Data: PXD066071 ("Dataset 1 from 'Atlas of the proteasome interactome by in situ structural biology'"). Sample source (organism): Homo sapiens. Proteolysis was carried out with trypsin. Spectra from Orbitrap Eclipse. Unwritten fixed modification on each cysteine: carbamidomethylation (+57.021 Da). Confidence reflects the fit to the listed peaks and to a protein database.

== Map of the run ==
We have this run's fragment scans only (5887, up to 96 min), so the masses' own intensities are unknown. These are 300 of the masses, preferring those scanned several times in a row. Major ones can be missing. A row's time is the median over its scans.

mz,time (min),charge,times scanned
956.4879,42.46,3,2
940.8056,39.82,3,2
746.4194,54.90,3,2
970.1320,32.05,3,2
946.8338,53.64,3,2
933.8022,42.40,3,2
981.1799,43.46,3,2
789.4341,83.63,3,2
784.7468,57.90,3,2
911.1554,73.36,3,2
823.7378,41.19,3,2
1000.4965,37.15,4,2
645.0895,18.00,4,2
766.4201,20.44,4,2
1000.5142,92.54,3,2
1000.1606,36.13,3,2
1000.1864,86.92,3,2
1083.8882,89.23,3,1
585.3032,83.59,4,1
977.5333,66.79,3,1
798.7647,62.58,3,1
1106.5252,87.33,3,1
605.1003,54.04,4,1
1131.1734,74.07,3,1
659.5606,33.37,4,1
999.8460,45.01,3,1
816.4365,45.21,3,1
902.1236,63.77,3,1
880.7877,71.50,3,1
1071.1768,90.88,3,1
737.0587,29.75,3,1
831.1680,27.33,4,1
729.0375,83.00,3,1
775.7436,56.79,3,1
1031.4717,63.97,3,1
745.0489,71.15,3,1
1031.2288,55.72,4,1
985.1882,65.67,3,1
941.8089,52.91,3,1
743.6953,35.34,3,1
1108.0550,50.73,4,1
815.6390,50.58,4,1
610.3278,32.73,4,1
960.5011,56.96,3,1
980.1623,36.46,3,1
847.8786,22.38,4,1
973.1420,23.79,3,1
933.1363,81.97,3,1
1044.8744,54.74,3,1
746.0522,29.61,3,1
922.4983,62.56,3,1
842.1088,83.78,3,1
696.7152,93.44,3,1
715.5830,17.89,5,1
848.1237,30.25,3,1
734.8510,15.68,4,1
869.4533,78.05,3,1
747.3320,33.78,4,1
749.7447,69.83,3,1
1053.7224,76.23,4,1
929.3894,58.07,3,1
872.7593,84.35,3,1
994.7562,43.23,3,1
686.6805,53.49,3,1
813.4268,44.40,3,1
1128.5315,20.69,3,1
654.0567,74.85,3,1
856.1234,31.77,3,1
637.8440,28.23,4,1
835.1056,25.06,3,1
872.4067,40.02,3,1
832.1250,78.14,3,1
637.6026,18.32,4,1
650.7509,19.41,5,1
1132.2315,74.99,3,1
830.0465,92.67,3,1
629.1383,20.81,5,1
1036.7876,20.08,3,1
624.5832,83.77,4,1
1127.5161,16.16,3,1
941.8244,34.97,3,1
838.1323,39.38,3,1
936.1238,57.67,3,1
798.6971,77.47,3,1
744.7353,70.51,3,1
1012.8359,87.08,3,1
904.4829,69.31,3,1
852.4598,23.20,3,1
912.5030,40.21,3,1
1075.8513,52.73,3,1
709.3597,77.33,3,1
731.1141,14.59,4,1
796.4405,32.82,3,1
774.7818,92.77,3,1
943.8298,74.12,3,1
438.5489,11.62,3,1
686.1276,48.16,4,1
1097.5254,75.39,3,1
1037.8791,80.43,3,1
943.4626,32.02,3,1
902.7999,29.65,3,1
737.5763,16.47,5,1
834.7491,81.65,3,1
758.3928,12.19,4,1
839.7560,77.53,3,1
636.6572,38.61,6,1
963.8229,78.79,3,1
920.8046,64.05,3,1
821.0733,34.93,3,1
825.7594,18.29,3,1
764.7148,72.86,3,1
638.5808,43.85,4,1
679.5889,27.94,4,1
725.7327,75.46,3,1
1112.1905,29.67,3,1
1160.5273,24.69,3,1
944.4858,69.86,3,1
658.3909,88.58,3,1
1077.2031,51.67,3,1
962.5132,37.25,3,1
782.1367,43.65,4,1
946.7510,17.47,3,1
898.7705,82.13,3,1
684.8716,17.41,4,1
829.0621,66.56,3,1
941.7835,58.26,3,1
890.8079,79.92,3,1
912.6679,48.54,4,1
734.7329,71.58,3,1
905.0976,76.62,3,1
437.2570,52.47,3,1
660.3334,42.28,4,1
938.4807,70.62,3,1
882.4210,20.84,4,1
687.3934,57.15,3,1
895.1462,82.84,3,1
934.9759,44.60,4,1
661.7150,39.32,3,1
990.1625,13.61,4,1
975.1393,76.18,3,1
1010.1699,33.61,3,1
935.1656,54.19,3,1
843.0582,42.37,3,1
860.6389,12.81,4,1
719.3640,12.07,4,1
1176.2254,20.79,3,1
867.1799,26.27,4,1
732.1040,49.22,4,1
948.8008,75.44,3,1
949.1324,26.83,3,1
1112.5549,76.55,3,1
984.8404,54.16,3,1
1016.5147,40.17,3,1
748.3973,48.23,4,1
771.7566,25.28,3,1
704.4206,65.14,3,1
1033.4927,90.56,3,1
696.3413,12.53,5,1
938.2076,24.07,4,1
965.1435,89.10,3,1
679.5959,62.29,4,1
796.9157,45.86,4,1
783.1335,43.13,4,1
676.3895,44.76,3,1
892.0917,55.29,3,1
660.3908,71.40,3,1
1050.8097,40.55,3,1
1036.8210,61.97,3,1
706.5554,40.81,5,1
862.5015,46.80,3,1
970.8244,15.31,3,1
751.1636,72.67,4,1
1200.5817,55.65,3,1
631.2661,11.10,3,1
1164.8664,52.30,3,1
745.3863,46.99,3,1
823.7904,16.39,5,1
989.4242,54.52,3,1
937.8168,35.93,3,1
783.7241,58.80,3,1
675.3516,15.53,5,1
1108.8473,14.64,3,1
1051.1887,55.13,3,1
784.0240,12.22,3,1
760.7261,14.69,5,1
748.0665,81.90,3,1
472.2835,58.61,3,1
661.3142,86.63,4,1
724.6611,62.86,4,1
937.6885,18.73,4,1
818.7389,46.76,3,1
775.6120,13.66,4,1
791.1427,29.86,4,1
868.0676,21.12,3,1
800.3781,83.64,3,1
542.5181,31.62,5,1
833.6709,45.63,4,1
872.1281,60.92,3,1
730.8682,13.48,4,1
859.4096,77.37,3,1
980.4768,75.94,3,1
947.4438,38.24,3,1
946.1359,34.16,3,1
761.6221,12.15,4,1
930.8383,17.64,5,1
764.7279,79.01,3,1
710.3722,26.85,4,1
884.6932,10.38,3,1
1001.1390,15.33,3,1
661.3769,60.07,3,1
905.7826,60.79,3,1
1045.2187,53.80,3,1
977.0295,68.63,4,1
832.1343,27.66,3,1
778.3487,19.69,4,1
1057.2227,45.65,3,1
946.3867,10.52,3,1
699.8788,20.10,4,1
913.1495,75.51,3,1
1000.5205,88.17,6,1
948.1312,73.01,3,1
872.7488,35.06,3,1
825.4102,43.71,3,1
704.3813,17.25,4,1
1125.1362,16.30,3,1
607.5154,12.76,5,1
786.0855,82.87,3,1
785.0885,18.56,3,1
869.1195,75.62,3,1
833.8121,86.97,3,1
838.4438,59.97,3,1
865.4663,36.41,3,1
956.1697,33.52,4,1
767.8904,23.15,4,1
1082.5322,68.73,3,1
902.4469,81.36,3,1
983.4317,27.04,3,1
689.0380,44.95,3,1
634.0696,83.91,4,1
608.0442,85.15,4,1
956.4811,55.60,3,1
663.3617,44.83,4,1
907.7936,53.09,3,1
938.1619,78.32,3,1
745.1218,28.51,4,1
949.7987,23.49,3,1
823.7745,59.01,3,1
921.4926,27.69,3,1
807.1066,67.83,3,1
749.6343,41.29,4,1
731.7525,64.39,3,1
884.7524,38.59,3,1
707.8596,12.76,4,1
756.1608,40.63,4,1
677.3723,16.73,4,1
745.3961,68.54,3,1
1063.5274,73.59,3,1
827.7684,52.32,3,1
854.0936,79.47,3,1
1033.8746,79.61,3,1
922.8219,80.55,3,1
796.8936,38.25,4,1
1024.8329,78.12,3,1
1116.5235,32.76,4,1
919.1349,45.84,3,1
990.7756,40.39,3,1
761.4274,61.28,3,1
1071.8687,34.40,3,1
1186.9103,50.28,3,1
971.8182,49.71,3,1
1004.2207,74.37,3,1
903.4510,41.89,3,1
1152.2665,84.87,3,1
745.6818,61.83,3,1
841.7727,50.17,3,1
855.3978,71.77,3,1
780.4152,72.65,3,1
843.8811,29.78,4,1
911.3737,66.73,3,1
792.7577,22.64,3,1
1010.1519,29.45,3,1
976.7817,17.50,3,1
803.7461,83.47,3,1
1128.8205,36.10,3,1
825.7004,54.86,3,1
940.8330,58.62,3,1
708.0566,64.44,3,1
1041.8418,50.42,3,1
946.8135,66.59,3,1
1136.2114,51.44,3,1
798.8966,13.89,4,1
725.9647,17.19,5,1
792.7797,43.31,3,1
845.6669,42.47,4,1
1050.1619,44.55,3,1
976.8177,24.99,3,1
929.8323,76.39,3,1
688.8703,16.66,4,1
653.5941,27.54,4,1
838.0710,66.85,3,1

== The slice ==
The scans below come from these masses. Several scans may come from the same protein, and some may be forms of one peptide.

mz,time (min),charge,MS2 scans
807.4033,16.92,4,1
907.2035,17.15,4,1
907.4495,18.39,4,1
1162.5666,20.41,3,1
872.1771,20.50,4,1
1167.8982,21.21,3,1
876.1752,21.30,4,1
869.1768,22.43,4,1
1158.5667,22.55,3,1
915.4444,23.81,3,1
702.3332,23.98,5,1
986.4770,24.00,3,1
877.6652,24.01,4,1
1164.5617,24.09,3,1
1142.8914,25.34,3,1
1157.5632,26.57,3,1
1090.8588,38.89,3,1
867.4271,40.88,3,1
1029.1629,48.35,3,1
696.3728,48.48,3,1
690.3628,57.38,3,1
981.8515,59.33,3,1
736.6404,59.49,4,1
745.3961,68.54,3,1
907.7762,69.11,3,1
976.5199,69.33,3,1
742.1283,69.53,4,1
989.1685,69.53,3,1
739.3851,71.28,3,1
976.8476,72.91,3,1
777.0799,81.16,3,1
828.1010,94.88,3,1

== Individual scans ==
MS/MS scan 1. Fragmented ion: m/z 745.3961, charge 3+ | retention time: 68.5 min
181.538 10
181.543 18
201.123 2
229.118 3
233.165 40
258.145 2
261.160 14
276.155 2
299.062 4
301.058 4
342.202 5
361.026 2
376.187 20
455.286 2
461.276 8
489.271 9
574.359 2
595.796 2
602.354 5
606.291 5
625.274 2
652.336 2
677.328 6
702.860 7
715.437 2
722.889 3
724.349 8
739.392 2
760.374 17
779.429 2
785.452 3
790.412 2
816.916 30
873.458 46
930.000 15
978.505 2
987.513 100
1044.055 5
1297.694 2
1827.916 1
Call: FIDILLDTIRDEIAGCIEK
How sure: 0.99
Explained peaks:
y17^2 987.513
y15^2 873.458
a2 233.165
y14^2 816.916
b3 376.187
y13^2 760.374
y16^2 930.000
b2 261.160
b4 489.271
a4 461.276
y12^2 702.860
y6 677.328
y18^2 1044.055
int. IDI 342.202
y5 606.291
b5 602.354
int. ID 229.118
b12^2 722.889
y17-H2O^2 978.505
y2 276.155
b6 715.437
y7 790.412
int. ID-CO 201.123
int. IDIL 455.286
b13^2 779.429
a5 574.359
p-H2O^3 739.392
y2-H2O 258.145
y11^2 652.336
y10^2 595.796
b16-H2O 1827.916

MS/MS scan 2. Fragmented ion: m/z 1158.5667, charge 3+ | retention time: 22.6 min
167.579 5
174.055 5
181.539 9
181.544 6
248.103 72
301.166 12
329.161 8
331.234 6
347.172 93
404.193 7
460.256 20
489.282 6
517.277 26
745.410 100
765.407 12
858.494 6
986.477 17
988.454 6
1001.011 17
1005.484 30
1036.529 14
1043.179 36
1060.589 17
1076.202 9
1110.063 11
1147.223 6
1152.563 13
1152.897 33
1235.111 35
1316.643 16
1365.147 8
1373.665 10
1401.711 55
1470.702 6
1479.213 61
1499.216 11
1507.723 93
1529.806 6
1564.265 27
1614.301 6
Call: GW[Trp->Kynurenin]VLGPNNYYSFASQQQKPEDTTIPSTELAK
How sure: 0.90
Explained peaks:
y7 745.410
b27^2 1507.723
b3 347.172
b2 248.103
y26^2 1479.213
y13 1401.711
y28^3 1043.179
y22^2 1235.111
p-NH3^3 1152.897
b9 1005.484
y28^2 1564.265
b5 517.277
b4 460.256
y18^2 1001.011
y10 1060.589
y23^2 1316.643
y19^2 1036.529
p-H2O^3 1152.563
y14^2 765.407
y20^2 1110.063
y24^2 1373.665
y29^3 1076.202
b3-H2O 329.161
b24^2 1365.147
a5 489.282
y8 858.494
y26-NH3^2 1470.702
y14 1529.806
y3 331.234
b9-NH3 988.454

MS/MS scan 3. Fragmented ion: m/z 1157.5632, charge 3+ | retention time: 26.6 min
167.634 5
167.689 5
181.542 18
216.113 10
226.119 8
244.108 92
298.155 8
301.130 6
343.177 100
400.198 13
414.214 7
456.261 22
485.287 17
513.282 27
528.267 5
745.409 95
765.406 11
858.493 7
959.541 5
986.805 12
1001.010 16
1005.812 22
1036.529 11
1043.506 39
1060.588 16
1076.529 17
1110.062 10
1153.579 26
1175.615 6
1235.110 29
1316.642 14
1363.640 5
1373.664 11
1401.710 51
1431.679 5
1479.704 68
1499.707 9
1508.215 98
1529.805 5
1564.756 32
Compared with scan 2, this peptide measures about 3.01 Da lighter. Shared peaks include that scan's y14, y14^2, y18^2, y19^2, y20^2, y22^2, y23^2 and y24^2. Shifted by that mass, divided by the ion's charge: that scan's b24^2 to 1363.640.
Call: GWVLGPN[Deamidated]NYYSFASQQQKPEDTTIPSTELAK
How sure: 0.85
Could also be: GWVLGPNN[Deamidated]YYSFASQQQKPEDTTIPSTELAK 0.15
Too few site-determining ions to place the modification firmly.
Explained peaks under the best match:
b3 343.177
y27^2 1508.215
y7 745.409
b2 244.108
y26^2 1479.704
y13 1401.710
y28^3 1043.506
y28^2 1564.756
y22^2 1235.110
b5 513.282
y21^2 1153.579
b4 456.261
y29^3 1076.529
a5 485.287
y10 1060.588
y18^2 1001.010
y23^2 1316.642
y24^2 1373.664
y19^2 1036.529
y14^2 765.406
y20^2 1110.062
a2 216.113
y27-NH3^2 1499.707
y8 858.493
y11 1175.615
b24^2 1363.640
y14 1529.805
y9 959.541
int. PSTEL 528.267

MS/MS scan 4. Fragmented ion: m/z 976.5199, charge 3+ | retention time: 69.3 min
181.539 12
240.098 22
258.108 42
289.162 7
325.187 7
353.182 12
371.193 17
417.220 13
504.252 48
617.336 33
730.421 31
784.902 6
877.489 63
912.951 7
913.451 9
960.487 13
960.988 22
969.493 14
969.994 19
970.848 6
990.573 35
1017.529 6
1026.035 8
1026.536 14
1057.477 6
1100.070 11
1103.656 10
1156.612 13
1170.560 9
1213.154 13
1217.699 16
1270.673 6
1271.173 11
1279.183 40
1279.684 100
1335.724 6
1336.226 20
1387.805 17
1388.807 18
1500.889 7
Call: EQLPESAYMHQLLGLNLLFLLSQNR
How sure: 0.99
Explained peaks:
y22^2+i 1279.684
y7 877.489
y4 504.252
b2 258.108
y22^2 1279.183
y8 990.573
y5 617.336
y6 730.421
b2-H2O 240.098
b17-NH3^2 960.988
b17^2+i 969.994
y12+i 1388.807
b3 371.193
y12 1387.805
y10 1217.699
b17^2 969.493
b18^2+i 1026.536
b17-H2O^2 960.487
y3 417.220
b3-H2O 353.182
y22-NH3^2+i 1271.173
y9 1103.656
b16^2+i 913.451
b18^2 1026.035
y2 289.162
b16^2 912.951
y13 1500.889
y23^2 1335.724
y22-NH3^2 1270.673
b18-NH3^2 1017.529
p-NH3^3 970.848

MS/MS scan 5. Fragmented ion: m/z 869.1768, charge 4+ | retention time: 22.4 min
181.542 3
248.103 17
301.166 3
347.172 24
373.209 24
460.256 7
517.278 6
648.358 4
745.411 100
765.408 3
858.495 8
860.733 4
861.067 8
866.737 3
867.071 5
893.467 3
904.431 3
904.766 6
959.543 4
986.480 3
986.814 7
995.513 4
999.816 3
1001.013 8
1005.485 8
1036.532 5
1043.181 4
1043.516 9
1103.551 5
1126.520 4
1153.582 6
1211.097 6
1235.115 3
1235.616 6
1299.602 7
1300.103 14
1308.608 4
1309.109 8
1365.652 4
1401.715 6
The same neutral mass as scan 2, at another charge and at about the same time. Recurring here: that scan's y7, y8, y13, y14^2, y18^2, y19^2, y22^2 and y28^3.
Call: GW[Trp->Kynurenin]VLGPNNYYSFASQQQKPEDTTIPSTELAK
How sure: 0.90
Explained peaks:
y7 745.411
y7^2 373.209
b3 347.172
b2 248.103
b23-NH3^2 1300.103
y28^3+i 1043.516
y8 858.495
y18^2 1001.013
b23^2+i 1309.109
b9 1005.485
b23-H2O^2 1299.602
b4 460.256
y26^3+i 986.814
y13 1401.715
b5 517.278
y21^2 1153.582
y22^2+i 1235.616
y19^2 1036.532
b23^2 1308.608
y6 648.358
y28^3 1043.181
y9 959.543
y22^2 1235.115
y26^3 986.480
y16^2 893.467
y14^2 765.408

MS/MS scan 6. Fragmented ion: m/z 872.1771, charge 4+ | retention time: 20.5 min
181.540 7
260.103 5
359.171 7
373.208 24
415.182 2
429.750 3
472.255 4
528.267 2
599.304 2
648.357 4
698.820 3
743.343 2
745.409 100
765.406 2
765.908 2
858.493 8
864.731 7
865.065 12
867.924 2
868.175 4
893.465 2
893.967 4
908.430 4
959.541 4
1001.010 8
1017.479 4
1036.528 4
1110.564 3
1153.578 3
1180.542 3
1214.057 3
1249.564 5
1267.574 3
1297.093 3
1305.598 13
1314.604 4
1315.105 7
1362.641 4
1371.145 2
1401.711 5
Compared with scan 2, the neutral mass is about 12.00 Da heavier. Recurring here: that scan's y7, y8, y13, y14^2, y18^2 and y19^2. Moved by the same mass, divided by the ion's charge: scan 2's b2 to 260.103, b3 to 359.171, b4 to 472.255, b9 to 1017.479, b24^2 to 1371.145.
Call: GW[Oxidation]VLGPNNYYSFASQQQKPEDTTIPSTELAK
How sure: 0.75
Could also be: something else 0.25
Explained peaks:
y7 745.409
y7^2 373.208
b23-H2O^2 1305.598
y18^2 1001.010
y8 858.493
b23^2+i 1315.105
b3 359.171
b11-H2O 1249.564
b2 260.103
y13 1401.711
p-NH3^4+i 868.175
y19^2 1036.528
y6 648.357
b23^2 1314.604
b4 472.255
b9 1017.479
b24-NH3^2 1362.641
y16^2+i 893.967
y9 959.541
b11 1267.574
y21^2 1153.578
y8^2 429.750
b10 1180.542
y16^2 893.465
y14^2+i 765.908
p-NH3^4 867.924
int. PSTELA 599.304
y14^2 765.406
int. PSTE 415.182
int. PSTEL 528.267
b24^2 1371.145

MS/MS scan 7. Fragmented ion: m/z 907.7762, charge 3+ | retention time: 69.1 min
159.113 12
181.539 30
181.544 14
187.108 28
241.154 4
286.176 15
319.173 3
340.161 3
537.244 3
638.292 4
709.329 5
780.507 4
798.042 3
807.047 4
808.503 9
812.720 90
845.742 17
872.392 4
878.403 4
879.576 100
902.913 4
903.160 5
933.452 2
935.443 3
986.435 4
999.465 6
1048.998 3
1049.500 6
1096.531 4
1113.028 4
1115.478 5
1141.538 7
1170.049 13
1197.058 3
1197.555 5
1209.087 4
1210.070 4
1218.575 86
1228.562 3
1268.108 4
Call: SVVPGGGAVEAALSIYLENYATSMGSR + a sodium ion in place of a proton (+21.982 Da) (site open)
How sure: 0.90
Explained peaks:
y24^3 812.720
y24^2 1218.575
b2 187.108
y25^3 845.742
b3 286.176
y23^2 1170.049
a2 159.113
y22^2 1141.538
y19^2+i 1049.500
y18^2 999.465
y10 1115.478
y7 709.329
y24-NH3^2 1210.070
y9 986.435
y8 872.392
y21^2 1113.028
y6 638.292
y25^2 1268.108
y11 1228.562
y19^2 1048.998
y3 319.173
int. PGGGA 340.161
y5 537.244

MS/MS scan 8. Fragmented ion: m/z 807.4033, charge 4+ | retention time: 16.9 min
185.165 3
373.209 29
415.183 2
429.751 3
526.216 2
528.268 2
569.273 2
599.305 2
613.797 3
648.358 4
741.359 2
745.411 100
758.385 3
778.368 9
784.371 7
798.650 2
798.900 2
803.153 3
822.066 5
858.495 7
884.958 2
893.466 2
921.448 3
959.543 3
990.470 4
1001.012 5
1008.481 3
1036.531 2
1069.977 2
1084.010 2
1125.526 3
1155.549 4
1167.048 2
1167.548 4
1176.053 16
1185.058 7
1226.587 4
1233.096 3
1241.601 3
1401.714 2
Relative to scan 3, this peptide measures about 244.08 Da lighter. Shared peaks include that scan's y7, y8, y9, y13, y18^2 and y19^2. Shifted by that mass, divided by the ion's charge: that scan's b24^2 to 1241.601 (b22^2 here).
Call: VLGPNNYYSFASQQQKPEDTTIPSTELAK
How sure: 0.90
Explained peaks:
y7 745.411
y7^2 373.209
b21-H2O^2 1176.053
y8 858.495
b21^2 1185.058
y18^2 1001.012
y6 648.358
b10 1155.549
b9-H2O 990.470
b11 1226.587
b9 1008.481
b7 758.385
b8 921.448
b20-H2O^2 1125.526
b22^2 1241.601
y8^2 429.751
b22-NH3^2 1233.096
y9 959.543
a2 185.165
p-NH3^4 803.153
int. PSTEL 528.268
b19^2 1084.010
y13 1401.714
int. PSTELA 599.305
y16^2 893.466
b7-NH3 741.359
int. PSTE 415.183
y16-NH3^2 884.958
y19^2 1036.531

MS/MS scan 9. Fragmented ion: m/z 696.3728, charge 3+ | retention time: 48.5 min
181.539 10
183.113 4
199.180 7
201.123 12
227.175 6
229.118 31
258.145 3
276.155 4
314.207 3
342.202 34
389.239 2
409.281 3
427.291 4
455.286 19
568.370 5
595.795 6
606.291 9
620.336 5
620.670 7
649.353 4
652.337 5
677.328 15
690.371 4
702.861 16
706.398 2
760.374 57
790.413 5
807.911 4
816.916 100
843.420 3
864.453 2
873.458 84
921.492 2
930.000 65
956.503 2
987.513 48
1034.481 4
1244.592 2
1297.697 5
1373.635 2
Compared with scan 1, this peptide measures about 147.07 Da lighter. Shared peaks include scan 1's y10^2, y11^2, y12^2, y13^2, y14^2, y15^2, y16^2 and y17^2. Moved by the same mass, divided by the ion's charge: scan 1's b3 to 229.118 (b2 here), b4 to 342.202 (b3 here), b5 to 455.286 (b4 here), b6 to 568.370 (b5 here), b12^2 to 649.353 (b11^2 here).
Call: IDILLDTIRDEIAGCIEK
How sure: 0.99
Explained peaks:
y14^2 816.916
y15^2 873.458
y16^2 930.000
y13^2 760.374
y17^2 987.513
b3 342.202
b2 229.118
b4 455.286
y12^2 702.861
y6 677.328
a2 201.123
y5 606.291
y16^3+i 620.670
int. IL-CO 199.180
int. IL 227.175
y10^2 595.795
y11^2 652.337
b5 568.370
y7 790.413
b11 1297.697
y16^3 620.336
a4 427.291
y2 276.155
b11^2 649.353
p-H2O^3 690.371
y9 1034.481
y14-H2O^2 807.911
y2-H2O 258.145
a3 314.207
y3 389.239
y15-H2O^2 864.453
y16-NH3^2 921.492

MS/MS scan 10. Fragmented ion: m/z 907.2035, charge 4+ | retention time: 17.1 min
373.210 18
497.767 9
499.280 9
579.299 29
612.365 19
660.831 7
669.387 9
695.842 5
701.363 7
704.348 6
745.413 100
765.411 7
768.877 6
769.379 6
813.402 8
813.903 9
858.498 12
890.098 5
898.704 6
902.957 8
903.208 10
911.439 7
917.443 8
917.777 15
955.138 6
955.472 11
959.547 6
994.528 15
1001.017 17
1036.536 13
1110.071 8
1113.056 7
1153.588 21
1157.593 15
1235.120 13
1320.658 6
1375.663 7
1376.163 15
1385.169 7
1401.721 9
Against scan 8, this peptide measures about 399.20 Da heavier. The peaks in common include scan 8's y7, y7^2, y8, y9, y13, y18^2 and y19^2. Shifted by that mass: that scan's b7 to 1157.593 (b10 here), b8 to 1320.658 (b11 here).
Call: RGWVLGPNNYYSFASQQQKPEDTTIPSTELAK
How sure: 0.90
Explained peaks:
y7 745.413
b10^2 579.299
y21^2 1153.588
b5 612.365
y7^2 373.210
y18^2 1001.017
b10 1157.593
b9 994.528
b24-NH3^2 1376.163
y19^2 1036.536
y22^2 1235.120
y8 858.498
p-NH3^4+i 903.208
b9^2 497.767
b4 499.280
b14^2+i 813.903
b6 669.387
y13 1401.721
b14^2 813.402
y20^2 1110.071
p-NH3^4 902.957
y13^2 701.363
b24-H2O^2 1375.663
y14^2 765.411
b19^2 1113.056
b11^2 660.831
b13-H2O^2+i 769.379
y9 959.547
b13-H2O^2 768.877
b11 1320.658
b12^2 704.348
b12-NH3^2 695.842

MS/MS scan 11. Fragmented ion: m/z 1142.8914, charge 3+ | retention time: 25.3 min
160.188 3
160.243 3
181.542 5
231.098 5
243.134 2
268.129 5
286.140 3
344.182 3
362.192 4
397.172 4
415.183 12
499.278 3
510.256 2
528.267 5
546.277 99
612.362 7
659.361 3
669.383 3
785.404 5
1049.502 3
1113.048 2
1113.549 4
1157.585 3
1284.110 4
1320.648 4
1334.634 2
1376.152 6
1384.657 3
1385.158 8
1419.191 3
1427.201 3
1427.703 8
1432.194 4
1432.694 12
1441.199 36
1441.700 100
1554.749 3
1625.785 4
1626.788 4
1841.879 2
Against scan 10, the neutral mass is about 199.13 Da lighter. Recurring here: that scan's b4, b5, b6, b10, b11 and b19^2. Moved by the same mass: that scan's y7 to 546.277 (y5 here), y8 to 659.361 (y6 here).
Call: RGWVLGPNNYYSFASQQQKPEDTTIPSTEL
How sure: 0.90
Explained peaks:
y13-NH3 1441.700
y5 546.277
b25^2 1441.199
int. PSTE 415.183
b25-NH3^2 1432.694
b24^2+i 1385.158
b5 612.362
b24-NH3^2 1376.152
int. TE 231.098
int. PST-H2O 268.129
y5-H2O 528.267
y29-H2O^2 1626.788
b11 1320.648
y3 362.192
b19^2+i 1113.549
b25-H2O^2 1432.194
b14 1625.785
b4 499.278
b24^2 1384.657
b10 1157.585
int. PST 286.140
b6 669.383
y6 659.361
y3-H2O 344.182
b13 1554.749
y2-H2O 243.134
b19^2 1113.048

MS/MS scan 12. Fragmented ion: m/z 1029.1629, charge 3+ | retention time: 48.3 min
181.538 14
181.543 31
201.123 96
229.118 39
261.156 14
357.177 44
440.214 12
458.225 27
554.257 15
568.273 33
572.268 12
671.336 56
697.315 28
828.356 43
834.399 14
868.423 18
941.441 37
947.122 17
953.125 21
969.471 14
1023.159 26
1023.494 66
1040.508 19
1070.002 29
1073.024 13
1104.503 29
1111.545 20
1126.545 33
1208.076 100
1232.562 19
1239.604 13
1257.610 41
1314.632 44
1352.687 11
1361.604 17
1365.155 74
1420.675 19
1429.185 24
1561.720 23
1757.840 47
Call: DIQTNVYIK[Succinyl]H[Oxidation]PVSLEQYLMEGSYNK
How sure: 0.30
Could also be: DIQTNVYIK[Succinyl]HP[Oxidation]VSLEQYLMEGSYNK 0.10; something else 0.60
Too few site-determining ions to place the modification firmly.
Explained peaks under the best match:
y19^2 1208.076
a2 201.123
y22^2 1365.155
p-NH3^3 1023.494
b6 671.336
y15 1757.840
b3 357.177
y21^2 1314.632
y7 828.356
y20^2 1257.610
b2 229.118
y8 941.441
y18^2 1126.545
y5 568.273
y9 1104.503
y17^2 1070.002
y6 697.315
b4 458.225
p-H2O^3 1023.159
y23^2 1429.185
y13 1561.720
y23^3 953.125
y10 1232.562
y23-NH3^2 1420.675
y11 1361.604
b5-H2O 554.257
y2 261.156
b7 834.399
b17^2 1073.024
b5 572.268
b4-H2O 440.214

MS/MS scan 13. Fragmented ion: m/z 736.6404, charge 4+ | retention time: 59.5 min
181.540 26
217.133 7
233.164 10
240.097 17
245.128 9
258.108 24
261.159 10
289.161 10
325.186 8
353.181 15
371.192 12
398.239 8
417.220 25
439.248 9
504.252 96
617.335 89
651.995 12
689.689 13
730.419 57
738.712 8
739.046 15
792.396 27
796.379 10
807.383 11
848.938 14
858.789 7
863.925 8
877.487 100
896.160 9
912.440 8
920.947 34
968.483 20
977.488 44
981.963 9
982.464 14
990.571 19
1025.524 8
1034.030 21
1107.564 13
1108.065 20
Against scan 4, the neutral mass is about 15.99 Da heavier. Shared peaks include that scan's b3, y2, y3, y4, y5, y6, y7 and y8. Shifted by that mass, divided by the ion's charge: scan 4's b16^2 to 920.947, b17^2 to 977.488, b18^2 to 1034.030.
Call: EQLPESAYM[Oxidation]HQLLGLNLLFLLSQNR
How sure: 0.99
Explained peaks:
y7 877.487
y4 504.252
y5 617.335
y6 730.419
b17^2 977.488
b16^2 920.947
y3 417.220
b2 258.108
b18^2 1034.030
b17-H2O^2 968.483
b19^2+i 1108.065
y8 990.571
b2-H2O 240.097
b3-H2O 353.181
b19^2 1107.564
b3 371.192
b14^2 807.383
int. LF-CO 233.164
y2 289.161
int. LF 261.159
y7^2 439.248
b18-NH3^2 1025.524
int. LGLN 398.239
b15^2 863.925
b16-NH3^2 912.440

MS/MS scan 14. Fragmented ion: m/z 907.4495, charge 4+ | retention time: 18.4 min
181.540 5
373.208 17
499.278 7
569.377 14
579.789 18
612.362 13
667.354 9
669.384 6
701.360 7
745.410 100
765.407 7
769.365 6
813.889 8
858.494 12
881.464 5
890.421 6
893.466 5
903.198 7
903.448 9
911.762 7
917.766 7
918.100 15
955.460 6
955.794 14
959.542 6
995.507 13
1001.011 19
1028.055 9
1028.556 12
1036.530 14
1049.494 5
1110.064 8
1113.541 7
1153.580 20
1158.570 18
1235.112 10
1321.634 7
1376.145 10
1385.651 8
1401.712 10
Against scan 10, the neutral mass is about 0.98 Da heavier. Recurring here: that scan's y13, y13^2, y14^2, y18^2, y19^2, y20^2, y21^2 and y22^2. Shifted by that mass, divided by the ion's charge: that scan's b9 to 995.507, b10 to 1158.570, b10^2 to 579.789, b11 to 1321.634, b14^2 to 813.889.
Call: RGWVLGPN[Deamidated]NYYSFASQQQKPEDTTIPSTELAK
How sure: 0.95
Explained peaks:
y7 745.410
y21^2 1153.580
y18^2 1001.011
b10 1158.570
b10^2 579.789
y7^2 373.208
y19^2 1036.530
b5 612.362
b9 995.507
y8 858.494
y13 1401.712
y22^2 1235.112
b24-H2O^2 1376.145
p-NH3^4+i 903.448
y20^2 1110.064
b14^2 813.889
b4 499.278
b19^2 1113.541
y13^2 701.360
b11 1321.634
p-NH3^4 903.198
y14^2 765.407
y9 959.542
b13-H2O^2 769.365
b6 669.384
b18^2 1049.494
y16^2 893.466
b8 881.464

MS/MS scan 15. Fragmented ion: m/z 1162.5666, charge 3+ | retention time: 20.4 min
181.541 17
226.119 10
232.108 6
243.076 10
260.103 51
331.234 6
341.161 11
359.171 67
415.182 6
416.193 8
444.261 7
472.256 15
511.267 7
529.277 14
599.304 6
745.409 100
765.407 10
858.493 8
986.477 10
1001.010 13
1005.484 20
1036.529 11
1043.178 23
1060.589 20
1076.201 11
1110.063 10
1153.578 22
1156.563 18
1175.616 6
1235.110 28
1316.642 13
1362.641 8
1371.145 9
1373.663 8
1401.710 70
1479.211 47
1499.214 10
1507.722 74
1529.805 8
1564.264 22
Compared with scan 2, this peptide measures about 12.00 Da heavier. Shared peaks include that scan's y20^2, y22^2, y23^2, y24^2, y26^2, y28^2, y28^3 and y29^3. Moved by the same mass, divided by the ion's charge: scan 2's b2 to 260.103, b3 to 359.171, b4 to 472.256, b5 to 529.277, b24^2 to 1371.145.
Call: GW[Oxidation]VLGPNNYYSFASQQQKPEDTTIPSTELAK
How sure: 0.75
Could also be: something else 0.25
Explained peaks:
y7 745.409
y27^2 1507.722
y13 1401.710
b3 359.171
b2 260.103
y26^2 1479.211
y22^2 1235.110
y28^3 1043.178
y21^2 1153.578
y28^2 1564.264
y10 1060.589
p-H2O^3 1156.563
b4 472.256
b5 529.277
y23^2 1316.642
y18^2 1001.010
y19^2 1036.529
b3-H2O 341.161
y29^3 1076.201
y27-NH3^2 1499.214
y14^2 765.407
y20^2 1110.063
b24^2 1371.145
b24-NH3^2 1362.641
y14 1529.805
y8 858.493
y24^2 1373.663
a4 444.261
b5-H2O 511.267
y11 1175.616
int. PSTE 415.182
int. PSTELA 599.304
a2 232.108
y3 331.234

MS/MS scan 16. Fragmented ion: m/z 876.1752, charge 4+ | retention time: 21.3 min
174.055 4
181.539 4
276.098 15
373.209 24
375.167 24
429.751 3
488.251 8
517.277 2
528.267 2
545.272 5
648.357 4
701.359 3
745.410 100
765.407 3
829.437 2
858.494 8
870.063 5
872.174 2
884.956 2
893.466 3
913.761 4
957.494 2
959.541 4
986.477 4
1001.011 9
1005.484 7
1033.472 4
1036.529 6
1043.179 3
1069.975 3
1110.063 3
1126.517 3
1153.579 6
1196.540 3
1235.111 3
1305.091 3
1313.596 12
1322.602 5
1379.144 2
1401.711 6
Against scan 2, the neutral mass is about 27.99 Da heavier. Shared peaks include that scan's y8, y13, y14^2, y18^2, y19^2, y20^2, y22^2 and y28^3. Shifted by that mass: that scan's b2 to 276.098, b3 to 375.167, b4 to 488.251, b5 to 545.272, b9 to 1033.472.
Call: GW[Dioxidation]VLGPNNYYSFASQQQKPEDTTIPSTELAK
How sure: 0.90
Explained peaks:
y7 745.410
y7^2 373.209
b3 375.167
b2 276.098
b23-H2O^2 1313.596
y18^2 1001.011
y8 858.494
b4 488.251
y27^3 1005.484
y21^2 1153.579
y13 1401.711
y19^2 1036.529
b23^2 1322.602
b5 545.272
y9 959.541
y26^3 986.477
y6 648.357
b9 1033.472
y22^2 1235.111
y14^2 765.407
b10 1196.540
y20^2 1110.063
y16^2 893.466
y28^3 1043.179
y8^2 429.751
y13^2 701.359
y16-NH3^2 884.956
b24^2 1379.144
a5 517.277
y17^2 957.494
int. PSTEL 528.267
y15^2 829.437

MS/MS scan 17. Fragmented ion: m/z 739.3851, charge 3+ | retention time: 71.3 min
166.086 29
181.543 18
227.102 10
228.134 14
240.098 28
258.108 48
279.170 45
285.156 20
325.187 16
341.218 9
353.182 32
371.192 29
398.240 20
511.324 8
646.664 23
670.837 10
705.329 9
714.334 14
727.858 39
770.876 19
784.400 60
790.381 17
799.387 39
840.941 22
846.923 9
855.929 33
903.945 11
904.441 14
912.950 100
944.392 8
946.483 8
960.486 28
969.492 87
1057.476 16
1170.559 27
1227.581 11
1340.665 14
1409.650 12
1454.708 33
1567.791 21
Compared with scan 4, this peptide measures about 711.40 Da lighter. The peaks in common include that scan's b2, b3, b16^2 and b17^2. Shifted by that mass: scan 4's y7 to 166.086 (y1 here), y8 to 279.170 (y2 here).
Call: EQLPESAYMHQLLGLNLLF
How sure: 0.99
Explained peaks:
b16^2 912.950
b17^2 969.492
b2 258.108
y2 279.170
b14^2 799.387
b15^2 855.929
b3-H2O 353.182
b3 371.192
y1 166.086
b2-H2O 240.098
b17-H2O^2 960.486
int. GLN 285.156
int. LGLN 398.240
b13^2 770.876
b14-H2O^2 790.381
b16-NH3^2 904.441
b12^2 714.334
int. LN 228.134
b12-H2O 1409.650
b16-H2O^2 903.945
int. PE 227.102
b12-H2O^2 705.329
int. LNL 341.218
b15-H2O^2 846.923

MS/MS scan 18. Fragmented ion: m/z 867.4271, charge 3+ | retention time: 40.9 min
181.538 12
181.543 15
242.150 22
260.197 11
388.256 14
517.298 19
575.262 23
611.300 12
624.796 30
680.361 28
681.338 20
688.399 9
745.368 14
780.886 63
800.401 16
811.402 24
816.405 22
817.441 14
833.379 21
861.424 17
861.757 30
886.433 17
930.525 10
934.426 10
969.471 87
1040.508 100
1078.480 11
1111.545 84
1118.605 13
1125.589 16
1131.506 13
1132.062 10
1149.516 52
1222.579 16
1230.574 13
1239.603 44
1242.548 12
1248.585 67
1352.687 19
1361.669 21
Call: AGFSSSGPAATSGAVLQAATGMYEQLK
How sure: 0.99
Explained peaks:
y9 1040.508
y8 969.471
y10 1111.545
b15 1248.585
b14 1149.516
y11 1239.603
p-NH3^3 861.757
y5 680.361
y6 811.402
int. LQ 242.150
b10 833.379
b16 1361.669
y12 1352.687
y4 517.298
p-H2O^3 861.424
y11-NH3 1222.579
y3 388.256
b14-H2O 1131.506
b15-H2O 1230.574
y11-H2O^2 611.300
y2 260.197
b13 1078.480
b11 934.426

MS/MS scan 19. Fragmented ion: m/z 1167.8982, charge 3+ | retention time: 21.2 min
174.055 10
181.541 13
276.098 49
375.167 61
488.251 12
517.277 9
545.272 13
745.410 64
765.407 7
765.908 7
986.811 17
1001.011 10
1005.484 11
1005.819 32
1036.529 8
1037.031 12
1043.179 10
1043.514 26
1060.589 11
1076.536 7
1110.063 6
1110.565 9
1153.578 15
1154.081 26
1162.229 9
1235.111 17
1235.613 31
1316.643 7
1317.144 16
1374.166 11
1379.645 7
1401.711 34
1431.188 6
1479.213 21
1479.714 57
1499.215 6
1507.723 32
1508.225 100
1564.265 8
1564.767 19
Call: GW[Dioxidation]VLGPNNYYSFASQQQKPEDTTIPSTELAK
How sure: 0.40
Could also be: something else 0.60
Explained peaks:
y27^2+i 1508.225
y7 745.410
b3 375.167
y26^2+i 1479.714
b2 276.098
y13 1401.711
y27^2 1507.723
y22^2+i 1235.613
y28^3+i 1043.514
y21^2+i 1154.081
y26^2 1479.213
y28^2+i 1564.767
y22^2 1235.111
y23^2+i 1317.144
y21^2 1153.578
b5 545.272
b4 488.251
y19^2+i 1037.031
y10 1060.589
y18^2 1001.011
y28^3 1043.179
y20^2+i 1110.565
p-NH3^3 1162.229
a5 517.277
y19^2 1036.529
y28^2 1564.265
y14^2+i 765.908
y23^2 1316.643
y14^2 765.407
y27-NH3^2 1499.215
y20^2 1110.063

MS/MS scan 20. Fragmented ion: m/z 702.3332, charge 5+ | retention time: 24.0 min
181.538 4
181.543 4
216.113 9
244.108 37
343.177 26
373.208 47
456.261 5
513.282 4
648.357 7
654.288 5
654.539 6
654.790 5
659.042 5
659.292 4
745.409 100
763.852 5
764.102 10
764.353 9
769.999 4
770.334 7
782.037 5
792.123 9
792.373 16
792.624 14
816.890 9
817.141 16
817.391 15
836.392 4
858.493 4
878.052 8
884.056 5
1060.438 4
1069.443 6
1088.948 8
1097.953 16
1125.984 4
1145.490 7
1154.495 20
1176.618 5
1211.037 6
Call: GWVLGPNNYYSFASQQQKPEDTTIPSTELAK + a calcium ion in place of two protons (+37.947 Da) (site open)
How sure: 0.40
Could also be: something else 0.60
Explained peaks:
y7 745.409
y7^2 373.208
b2 244.108
b3 343.177
a2 216.113
y6 648.357
b4 456.261
y21^3 782.037
y8 858.493
y22^3 836.392
b5 513.282

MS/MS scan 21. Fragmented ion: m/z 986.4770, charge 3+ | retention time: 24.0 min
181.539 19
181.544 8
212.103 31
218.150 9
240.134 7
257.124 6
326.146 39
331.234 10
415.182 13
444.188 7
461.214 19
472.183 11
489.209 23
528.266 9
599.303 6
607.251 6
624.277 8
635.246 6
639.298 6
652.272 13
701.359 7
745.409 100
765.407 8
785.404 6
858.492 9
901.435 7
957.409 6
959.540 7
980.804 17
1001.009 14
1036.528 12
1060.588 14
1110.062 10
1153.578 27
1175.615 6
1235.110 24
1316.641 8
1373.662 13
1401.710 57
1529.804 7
Compared with scan 8, the neutral mass is about 269.17 Da lighter. Shared peaks include scan 8's y7, y8, y9, y13, y18^2 and y19^2. Shifted by that mass: that scan's b7 to 489.209 (b4 here), b8 to 652.272 (b5 here), b11 to 957.409 (b8 here).
Call: PNNYYSFASQQQKPEDTTIPSTELAK
How sure: 0.99
Explained peaks:
y7 745.409
y13 1401.710
b3 326.146
b2 212.103
y21^2 1153.578
y22^2 1235.110
b4 489.209
a4 461.214
p-NH3^3 980.804
y10 1060.588
y18^2 1001.009
y24^2 1373.662
b5 652.272
int. PSTE 415.182
y19^2 1036.528
b4-NH3 472.183
y20^2 1110.062
y3 331.234
y2 218.150
int. PSTEL 528.266
y8 858.492
y14^2 765.407
y23^2 1316.641
a5 624.277
y14 1529.804
y9 959.540
y13^2 701.359
int. QQ 257.124
int. PSTELA 599.303
y11 1175.615
b8 957.409
b5-NH3 635.246

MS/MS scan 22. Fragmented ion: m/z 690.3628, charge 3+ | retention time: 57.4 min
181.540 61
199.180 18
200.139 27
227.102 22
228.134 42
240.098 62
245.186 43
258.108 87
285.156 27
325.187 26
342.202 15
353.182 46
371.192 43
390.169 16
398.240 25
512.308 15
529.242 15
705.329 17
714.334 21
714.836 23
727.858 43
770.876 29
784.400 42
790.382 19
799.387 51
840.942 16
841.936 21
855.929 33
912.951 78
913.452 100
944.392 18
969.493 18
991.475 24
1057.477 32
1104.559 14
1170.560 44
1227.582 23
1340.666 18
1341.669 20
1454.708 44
Relative to scan 17, the neutral mass is about 147.07 Da lighter. The peaks in common include that scan's b2, b3, b12^2, b13^2, b14^2, b15^2, b16^2 and b17^2.
Call: EQLPESAYMHQLLGLNLL
How sure: 0.90
Explained peaks:
b16^2+i 913.452
b2 258.108
b16^2 912.951
b2-H2O 240.098
b14^2 799.387
b3-H2O 353.182
y2 245.186
b3 371.192
int. LN 228.134
b15^2 855.929
b13^2 770.876
int. GLN 285.156
int. LN-CO 200.139
int. LGLN 398.240
b12^2+i 714.836
int. PE 227.102
b12^2 714.334
b14-H2O^2 790.382
b17^2 969.493
b12-H2O^2 705.329
y15-H2O^2 840.942
y3-NH3 342.202
y5-NH3 512.308

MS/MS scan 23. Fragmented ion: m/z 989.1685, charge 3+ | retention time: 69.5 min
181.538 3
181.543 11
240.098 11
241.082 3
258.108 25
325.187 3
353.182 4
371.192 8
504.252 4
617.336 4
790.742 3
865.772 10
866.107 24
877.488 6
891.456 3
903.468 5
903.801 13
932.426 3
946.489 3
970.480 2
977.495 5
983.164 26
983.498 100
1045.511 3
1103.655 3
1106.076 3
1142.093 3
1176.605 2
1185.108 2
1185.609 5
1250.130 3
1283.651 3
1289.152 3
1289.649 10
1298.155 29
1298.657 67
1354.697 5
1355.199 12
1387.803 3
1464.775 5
Call: unassigned

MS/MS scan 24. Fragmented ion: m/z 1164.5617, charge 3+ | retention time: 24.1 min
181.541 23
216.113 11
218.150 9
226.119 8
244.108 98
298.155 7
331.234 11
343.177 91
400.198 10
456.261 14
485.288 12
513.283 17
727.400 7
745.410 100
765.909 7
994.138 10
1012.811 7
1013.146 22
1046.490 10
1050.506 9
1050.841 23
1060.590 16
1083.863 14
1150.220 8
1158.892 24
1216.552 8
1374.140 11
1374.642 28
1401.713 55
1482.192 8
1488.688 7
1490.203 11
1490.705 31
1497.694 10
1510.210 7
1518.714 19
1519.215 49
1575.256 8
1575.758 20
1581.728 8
Call: GWVLGPNNYYSFASQQQKPEDTTIPSTELAK plus a sodium ion in place of a proton (+21.982 Da), site not determined
How sure: 0.40
Could also be: something else 0.60
Explained peaks:
y7 745.410
b2 244.108
b3 343.177
y27^2+i 1519.215
y26^2+i 1490.705
b24^2+i 1374.642
p-NH3^3 1158.892
y28^3+i 1050.841
y28^2+i 1575.758
y27^2 1518.714
b5 513.283
y10 1060.590
b4 456.261
a5 485.288
b24^2 1374.140
a2 216.113
y3 331.234
y26^2 1490.203
y2 218.150
y28^3 1050.506
y28^2 1575.256
b21^2 1216.552
y27-NH3^2 1510.210
y7-H2O 727.400

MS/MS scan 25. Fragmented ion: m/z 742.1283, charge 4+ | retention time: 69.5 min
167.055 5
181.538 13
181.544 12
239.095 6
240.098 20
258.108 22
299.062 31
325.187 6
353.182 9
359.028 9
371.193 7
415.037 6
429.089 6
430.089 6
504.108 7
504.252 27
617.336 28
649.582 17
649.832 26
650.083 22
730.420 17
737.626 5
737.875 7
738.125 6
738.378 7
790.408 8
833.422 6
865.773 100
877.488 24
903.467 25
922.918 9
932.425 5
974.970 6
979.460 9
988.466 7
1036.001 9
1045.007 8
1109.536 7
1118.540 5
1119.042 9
Call: EQLPESAYMHQLLGLNLLFLLSQNR with a calcium ion in place of two protons (+37.947 Da) (unlocalised)
How sure: 0.40
Could also be: something else 0.60
Explained peaks:
y22^3 865.773
y5 617.336
y4 504.252
y22^4+i 649.832
y23^3 903.467
y7 877.488
y22^4+2i 650.083
b2 258.108
b2-H2O 240.098
y22^4 649.582
y6 730.420
b3-H2O 353.182
b16-H2O^2 922.918
b19^2+i 1119.042
b17-H2O^2 979.460
b18-H2O^2 1036.001
b18^2 1045.007
p-NH3^4+2i 738.378
b3 371.193
b17^2 988.466
p-NH3^4 737.875
b19-H2O^2 1109.536
y21^3 833.422
p-NH3^4+i 738.125
p-H2O^4 737.626
b19^2 1118.540

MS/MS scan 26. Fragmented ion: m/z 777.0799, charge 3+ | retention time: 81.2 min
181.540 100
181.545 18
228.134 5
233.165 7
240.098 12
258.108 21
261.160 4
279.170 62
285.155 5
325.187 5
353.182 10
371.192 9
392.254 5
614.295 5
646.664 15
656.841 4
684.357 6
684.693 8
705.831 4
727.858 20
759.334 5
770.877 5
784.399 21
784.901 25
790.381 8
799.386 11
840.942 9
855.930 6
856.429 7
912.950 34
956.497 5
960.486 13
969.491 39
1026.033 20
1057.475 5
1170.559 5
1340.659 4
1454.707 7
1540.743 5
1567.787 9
Compared with scan 17, the neutral mass is about 113.08 Da heavier. Recurring here: that scan's b2, b3, b13^2, b14^2, b15^2, b16^2 and b17^2. Moved by the same mass: scan 17's y1 to 279.170 (y2 here), y2 to 392.254 (y3 here).
Call: EQLPESAYMHQLLGLNLLFL
How sure: 0.90
Explained peaks:
y2 279.170
b17^2 969.491
b16^2 912.950
b2 258.108
b18^2 1026.033
b17-H2O^2 960.486
b2-H2O 240.098
b14^2 799.386
b3-H2O 353.182
b3 371.192
b14-H2O^2 790.381
b15^2+i 856.429
b15^2 855.930
int. GLN 285.155
int. LN 228.134
b13^2 770.877
b13 1540.743
y3 392.254
y2-H2O 261.160

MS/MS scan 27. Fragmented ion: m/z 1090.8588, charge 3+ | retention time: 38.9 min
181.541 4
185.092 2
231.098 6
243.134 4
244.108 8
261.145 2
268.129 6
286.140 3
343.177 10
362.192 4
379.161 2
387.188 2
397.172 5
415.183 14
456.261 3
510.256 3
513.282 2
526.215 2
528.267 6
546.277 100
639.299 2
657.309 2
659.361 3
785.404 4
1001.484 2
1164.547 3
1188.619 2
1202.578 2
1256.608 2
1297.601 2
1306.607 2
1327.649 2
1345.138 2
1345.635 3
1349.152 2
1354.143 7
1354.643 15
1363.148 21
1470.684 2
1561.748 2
Against scan 11, this peptide measures about 156.10 Da lighter. Shared peaks include scan 11's y3, y5 and y6. Shifted by that mass: scan 11's b4 to 343.177 (b3 here), b5 to 456.261 (b4 here), b6 to 513.282 (b5 here), b10 to 1001.484 (b9 here), b11 to 1164.547 (b10 here).
Call: GWVLGPNNYYSFASQQQKPEDTTIPSTEL
How sure: 0.90
Explained peaks:
y5 546.277
b24^2 1363.148
b24-NH3^2 1354.643
int. PSTE 415.183
b3 343.177
b2 244.108
b24-H2O^2 1354.143
y5-H2O 528.267
int. PST-H2O 268.129
int. TE 231.098
y3 362.192
y2-H2O 243.134
int. PST 286.140
y6 659.361
b4 456.261
b10 1164.547
b5 513.282
int. PEDTTI 657.309
b23^2 1306.607
b23-H2O^2 1297.601
int. PS 185.092
y11 1202.578
b9 1001.484
y2 261.145

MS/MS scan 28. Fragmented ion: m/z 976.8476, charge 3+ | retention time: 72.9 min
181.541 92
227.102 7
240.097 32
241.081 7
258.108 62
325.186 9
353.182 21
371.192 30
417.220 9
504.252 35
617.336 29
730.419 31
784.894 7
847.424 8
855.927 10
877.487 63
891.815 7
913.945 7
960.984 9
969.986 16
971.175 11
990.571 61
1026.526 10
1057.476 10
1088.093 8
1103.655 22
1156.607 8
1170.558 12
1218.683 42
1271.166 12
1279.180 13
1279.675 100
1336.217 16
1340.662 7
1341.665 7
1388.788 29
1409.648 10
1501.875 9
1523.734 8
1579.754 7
Against scan 4, the neutral mass is about 0.98 Da heavier. The peaks in common include scan 4's b3, y3, y4, y5, y6, y7, y8 and y9. Moved by the same mass, divided by the ion's charge: that scan's b17^2 to 969.986, b18^2 to 1026.526, y10 to 1218.683, y12 to 1388.788, y13 to 1501.875.
Call: EQLPESAYMHQLLGLN[Deamidated]LLFLLSQNR
How sure: 0.99
Explained peaks:
y22^2 1279.675
y7 877.487
b2 258.108
y8 990.571
y10 1218.683
y4 504.252
b2-H2O 240.097
y6 730.419
b3 371.192
y5 617.336
y12 1388.788
y9 1103.655
b3-H2O 353.182
b17^2 969.986
y23^2 1336.217
y22-NH3^2 1271.166
p-NH3^3 971.175
b18^2 1026.526
b15^2 855.927
b12-H2O 1409.648
y3 417.220
y13 1501.875
b17-H2O^2 960.984
b20^2 1156.607
b14-H2O 1579.754
b2-NH3 241.081
int. PE 227.102

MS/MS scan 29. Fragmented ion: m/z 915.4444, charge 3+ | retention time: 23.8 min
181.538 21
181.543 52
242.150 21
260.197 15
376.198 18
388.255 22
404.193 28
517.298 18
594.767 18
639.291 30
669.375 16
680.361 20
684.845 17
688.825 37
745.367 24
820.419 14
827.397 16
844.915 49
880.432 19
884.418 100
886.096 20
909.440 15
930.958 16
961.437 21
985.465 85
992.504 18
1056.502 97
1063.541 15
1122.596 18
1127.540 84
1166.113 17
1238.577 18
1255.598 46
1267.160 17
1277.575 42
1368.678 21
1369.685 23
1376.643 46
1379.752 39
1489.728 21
Relative to scan 18, this peptide measures about 144.05 Da heavier. Shared peaks include scan 18's y2, y3, y4 and y5. Moved by the same mass: that scan's y10 to 1255.598 (y11 here).
Call: GAAGFSSSGPAATSGAVLQAATGM[Oxidation]YEQLK
How sure: 0.99
Explained peaks:
y7 884.418
y9 1056.502
y8 985.465
y10 1127.540
y11 1255.598
b17 1376.643
b16 1277.575
b5 404.193
y12+i 1369.685
y3 388.255
y12 1368.678
int. LQ 242.150
b18 1489.728
b12 961.437
y5 680.361
y9-CH4SO 992.504
y11-NH3 1238.577
a5 376.198
y4 517.298
y12^2 684.845
y6 827.397
y2 260.197
p-H2O^3 909.440
y10-CH4SO 1063.541
y7-CH4SO 820.419

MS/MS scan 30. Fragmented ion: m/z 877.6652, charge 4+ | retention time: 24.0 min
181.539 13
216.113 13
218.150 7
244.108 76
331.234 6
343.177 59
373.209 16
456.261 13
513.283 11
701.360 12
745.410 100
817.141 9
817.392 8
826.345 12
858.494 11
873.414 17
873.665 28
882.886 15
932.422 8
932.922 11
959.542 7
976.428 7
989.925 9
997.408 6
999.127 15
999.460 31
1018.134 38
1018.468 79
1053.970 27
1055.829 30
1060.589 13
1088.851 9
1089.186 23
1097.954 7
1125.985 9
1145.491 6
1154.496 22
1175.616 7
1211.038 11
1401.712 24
Call: no reliable match

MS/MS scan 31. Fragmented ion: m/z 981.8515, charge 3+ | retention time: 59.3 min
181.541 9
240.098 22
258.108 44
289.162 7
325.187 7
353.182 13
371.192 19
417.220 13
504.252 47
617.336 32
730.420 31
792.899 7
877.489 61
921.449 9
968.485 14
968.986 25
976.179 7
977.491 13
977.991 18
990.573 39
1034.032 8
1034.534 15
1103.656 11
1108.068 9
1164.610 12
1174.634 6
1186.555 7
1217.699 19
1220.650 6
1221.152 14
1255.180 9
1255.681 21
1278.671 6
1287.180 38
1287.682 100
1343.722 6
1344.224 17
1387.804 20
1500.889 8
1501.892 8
The same neutral mass as scan 13, at another charge and at about the same time. The peaks in common include scan 13's b18^2, y2, y3, y4, y5, y6, y7 and y8.
Call: EQLPESAYM[Oxidation]HQLLGLNLLFLLSQNR
How sure: 0.99
Explained peaks:
y22^2+i 1287.682
y7 877.489
y4 504.252
b2 258.108
y8 990.573
y22^2 1287.180
y5 617.336
y6 730.420
b17-NH3^2 968.986
b2-H2O 240.098
y22-CH4SO^2+i 1255.681
y12 1387.804
b3 371.192
y10 1217.699
b17^2+i 977.991
y23^2+i 1344.224
b18^2+i 1034.534
b17-H2O^2 968.485
b21^2+i 1221.152
b17^2 977.491
y3 417.220
b3-H2O 353.182
y9 1103.656
y22-CH4SO^2 1255.180
b18^2 1034.032
y13+i 1501.892
y13 1500.889
y2 289.162
p-NH3^3 976.179
y22-NH3^2 1278.671
b21^2 1220.650
y23^2 1343.722

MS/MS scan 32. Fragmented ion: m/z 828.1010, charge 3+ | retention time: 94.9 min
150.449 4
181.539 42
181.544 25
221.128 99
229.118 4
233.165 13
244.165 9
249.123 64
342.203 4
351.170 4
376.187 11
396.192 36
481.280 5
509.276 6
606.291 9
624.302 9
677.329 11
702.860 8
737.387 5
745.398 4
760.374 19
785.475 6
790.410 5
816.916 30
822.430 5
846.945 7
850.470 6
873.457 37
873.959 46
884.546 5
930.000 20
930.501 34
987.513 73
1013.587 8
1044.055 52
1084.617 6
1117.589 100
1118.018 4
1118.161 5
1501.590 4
Against scan 1, this peptide measures about 248.11 Da heavier. Shared peaks include that scan's y7, y12^2, y13^2, y14^2, y15^2, y16^2, y17^2 and y18^2. Moved by the same mass, divided by the ion's charge: scan 1's b2 to 509.276 (b4 here), b3 to 624.302 (b5 here), b4 to 737.387 (b6 here), b5 to 850.470 (b7 here), b12^2 to 846.945 (b14^2 here).
Call: TFFIDILLDTIRDEIAGCIEK
How sure: 0.99
Explained peaks:
y19^2 1117.589
a2 221.128
y17^2 987.513
b2 249.123
y18^2 1044.055
y15^2+i 873.959
y15^2 873.457
b3 396.192
b16-NH3^2 930.501
y14^2 816.916
y16^2 930.000
y13^2 760.374
y6 677.329
int. FID 376.187
y5 606.291
b5 624.302
y12^2 702.860
b14^2 846.945
b4 509.276
b7 850.470
y7 790.410
b6 737.387
p-NH3^3 822.430
a4 481.280
int. ID 229.118
y19^3 745.398
int. IDI 342.203

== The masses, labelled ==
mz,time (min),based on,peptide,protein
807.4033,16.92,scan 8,VLGPNNYYSFASQQQKPEDTTIPSTELAK,PSMD8
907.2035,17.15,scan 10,RGWVLGPNNYYSFASQQQKPEDTTIPSTELAK,PSMD8
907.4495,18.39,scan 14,RGWVLGPN[Deamidated]NYYSFASQQQKPEDTTIPSTELAK,PSMD8
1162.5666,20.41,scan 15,GW[Oxidation]VLGPNNYYSFASQQQKPEDTTIPSTELAK (uncertain),"PSMD8, if the peptide is right"
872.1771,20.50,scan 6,GW[Oxidation]VLGPNNYYSFASQQQKPEDTTIPSTELAK (uncertain),"PSMD8, if the peptide is right"
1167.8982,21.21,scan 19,GW[Dioxidation]VLGPNNYYSFASQQQKPEDTTIPSTELAK (only a guess),"PSMD8, if the peptide is right"
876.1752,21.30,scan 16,GW[Dioxidation]VLGPNNYYSFASQQQKPEDTTIPSTELAK,PSMD8
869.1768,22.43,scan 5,GW[Trp->Kynurenin]VLGPNNYYSFASQQQKPEDTTIPSTELAK,PSMD8
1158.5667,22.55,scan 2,GW[Trp->Kynurenin]VLGPNNYYSFASQQQKPEDTTIPSTELAK,PSMD8
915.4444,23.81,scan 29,GAAGFSSSGPAATSGAVLQAATGM[Oxidation]YEQLK,PSMD8
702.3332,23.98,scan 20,GWVLGPNNYYSFASQQQKPEDTTIPSTELAK + a calcium ion in place of two protons (+37.947 Da) (site open) (only a guess),"PSMD8, if the peptide is right"
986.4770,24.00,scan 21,PNNYYSFASQQQKPEDTTIPSTELAK,PSMD8
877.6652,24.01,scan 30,no label,-
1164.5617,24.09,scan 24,GWVLGPNNYYSFASQQQKPEDTTIPSTELAK with a sodium ion in place of a proton (+21.982 Da); the site is not settled (only a guess),"PSMD8, if the peptide is right"
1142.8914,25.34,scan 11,RGWVLGPNNYYSFASQQQKPEDTTIPSTEL,PSMD8
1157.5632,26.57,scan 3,GWVLGPN[Deamidated]NYYSFASQQQKPEDTTIPSTELAK (site uncertain),PSMD8
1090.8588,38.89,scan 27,GWVLGPNNYYSFASQQQKPEDTTIPSTEL,PSMD8
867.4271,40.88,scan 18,AGFSSSGPAATSGAVLQAATGMYEQLK,PSMD8
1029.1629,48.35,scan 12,DIQTNVYIK[Succinyl]H[Oxidation]PVSLEQYLMEGSYNK (only a guess),"PSMD8, if the peptide is right"
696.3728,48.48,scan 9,IDILLDTIRDEIAGCIEK,PSMD8
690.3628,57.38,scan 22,EQLPESAYMHQLLGLNLL,PSMD8
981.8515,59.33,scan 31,EQLPESAYM[Oxidation]HQLLGLNLLFLLSQNR,PSMD8
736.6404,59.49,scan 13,EQLPESAYM[Oxidation]HQLLGLNLLFLLSQNR,PSMD8
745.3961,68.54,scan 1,FIDILLDTIRDEIAGCIEK,PSMD8
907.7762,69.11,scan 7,"SVVPGGGAVEAALSIYLENYATSMGSR and a sodium ion in place of a proton (+21.982 Da), position not fixed by the fragments",TCP1
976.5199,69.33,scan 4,EQLPESAYMHQLLGLNLLFLLSQNR,PSMD8
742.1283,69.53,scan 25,"EQLPESAYMHQLLGLNLLFLLSQNR, carrying a calcium ion in place of two protons (+37.947 Da) at an undetermined site (only a guess)","PSMD8, if the peptide is right"
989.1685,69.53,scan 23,no label,-
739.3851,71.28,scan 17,EQLPESAYMHQLLGLNLLF,PSMD8
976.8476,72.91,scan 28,EQLPESAYMHQLLGLN[Deamidated]LLFLLSQNR,PSMD8
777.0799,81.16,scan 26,EQLPESAYMHQLLGLNLLFL,PSMD8
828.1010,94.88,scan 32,TFFIDILLDTIRDEIAGCIEK,PSMD8

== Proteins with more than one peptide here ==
- Scans 1, 2, 3, 4, 5, 8, 9, 10, 11, 13, 14, 16, 17, 18, 21, 22, 26, 27, 28, 29, 31 and 32: 15 peptides of 26S proteasome non-ATPase regulatory subunit 8 (PSMD8, P48556). These scans cover residues 71-99, 180-204, 257-277 and 306-337 of its 350 residues. Scans 6, 12, 15, 19, 20, 24 and 25 may belong here too.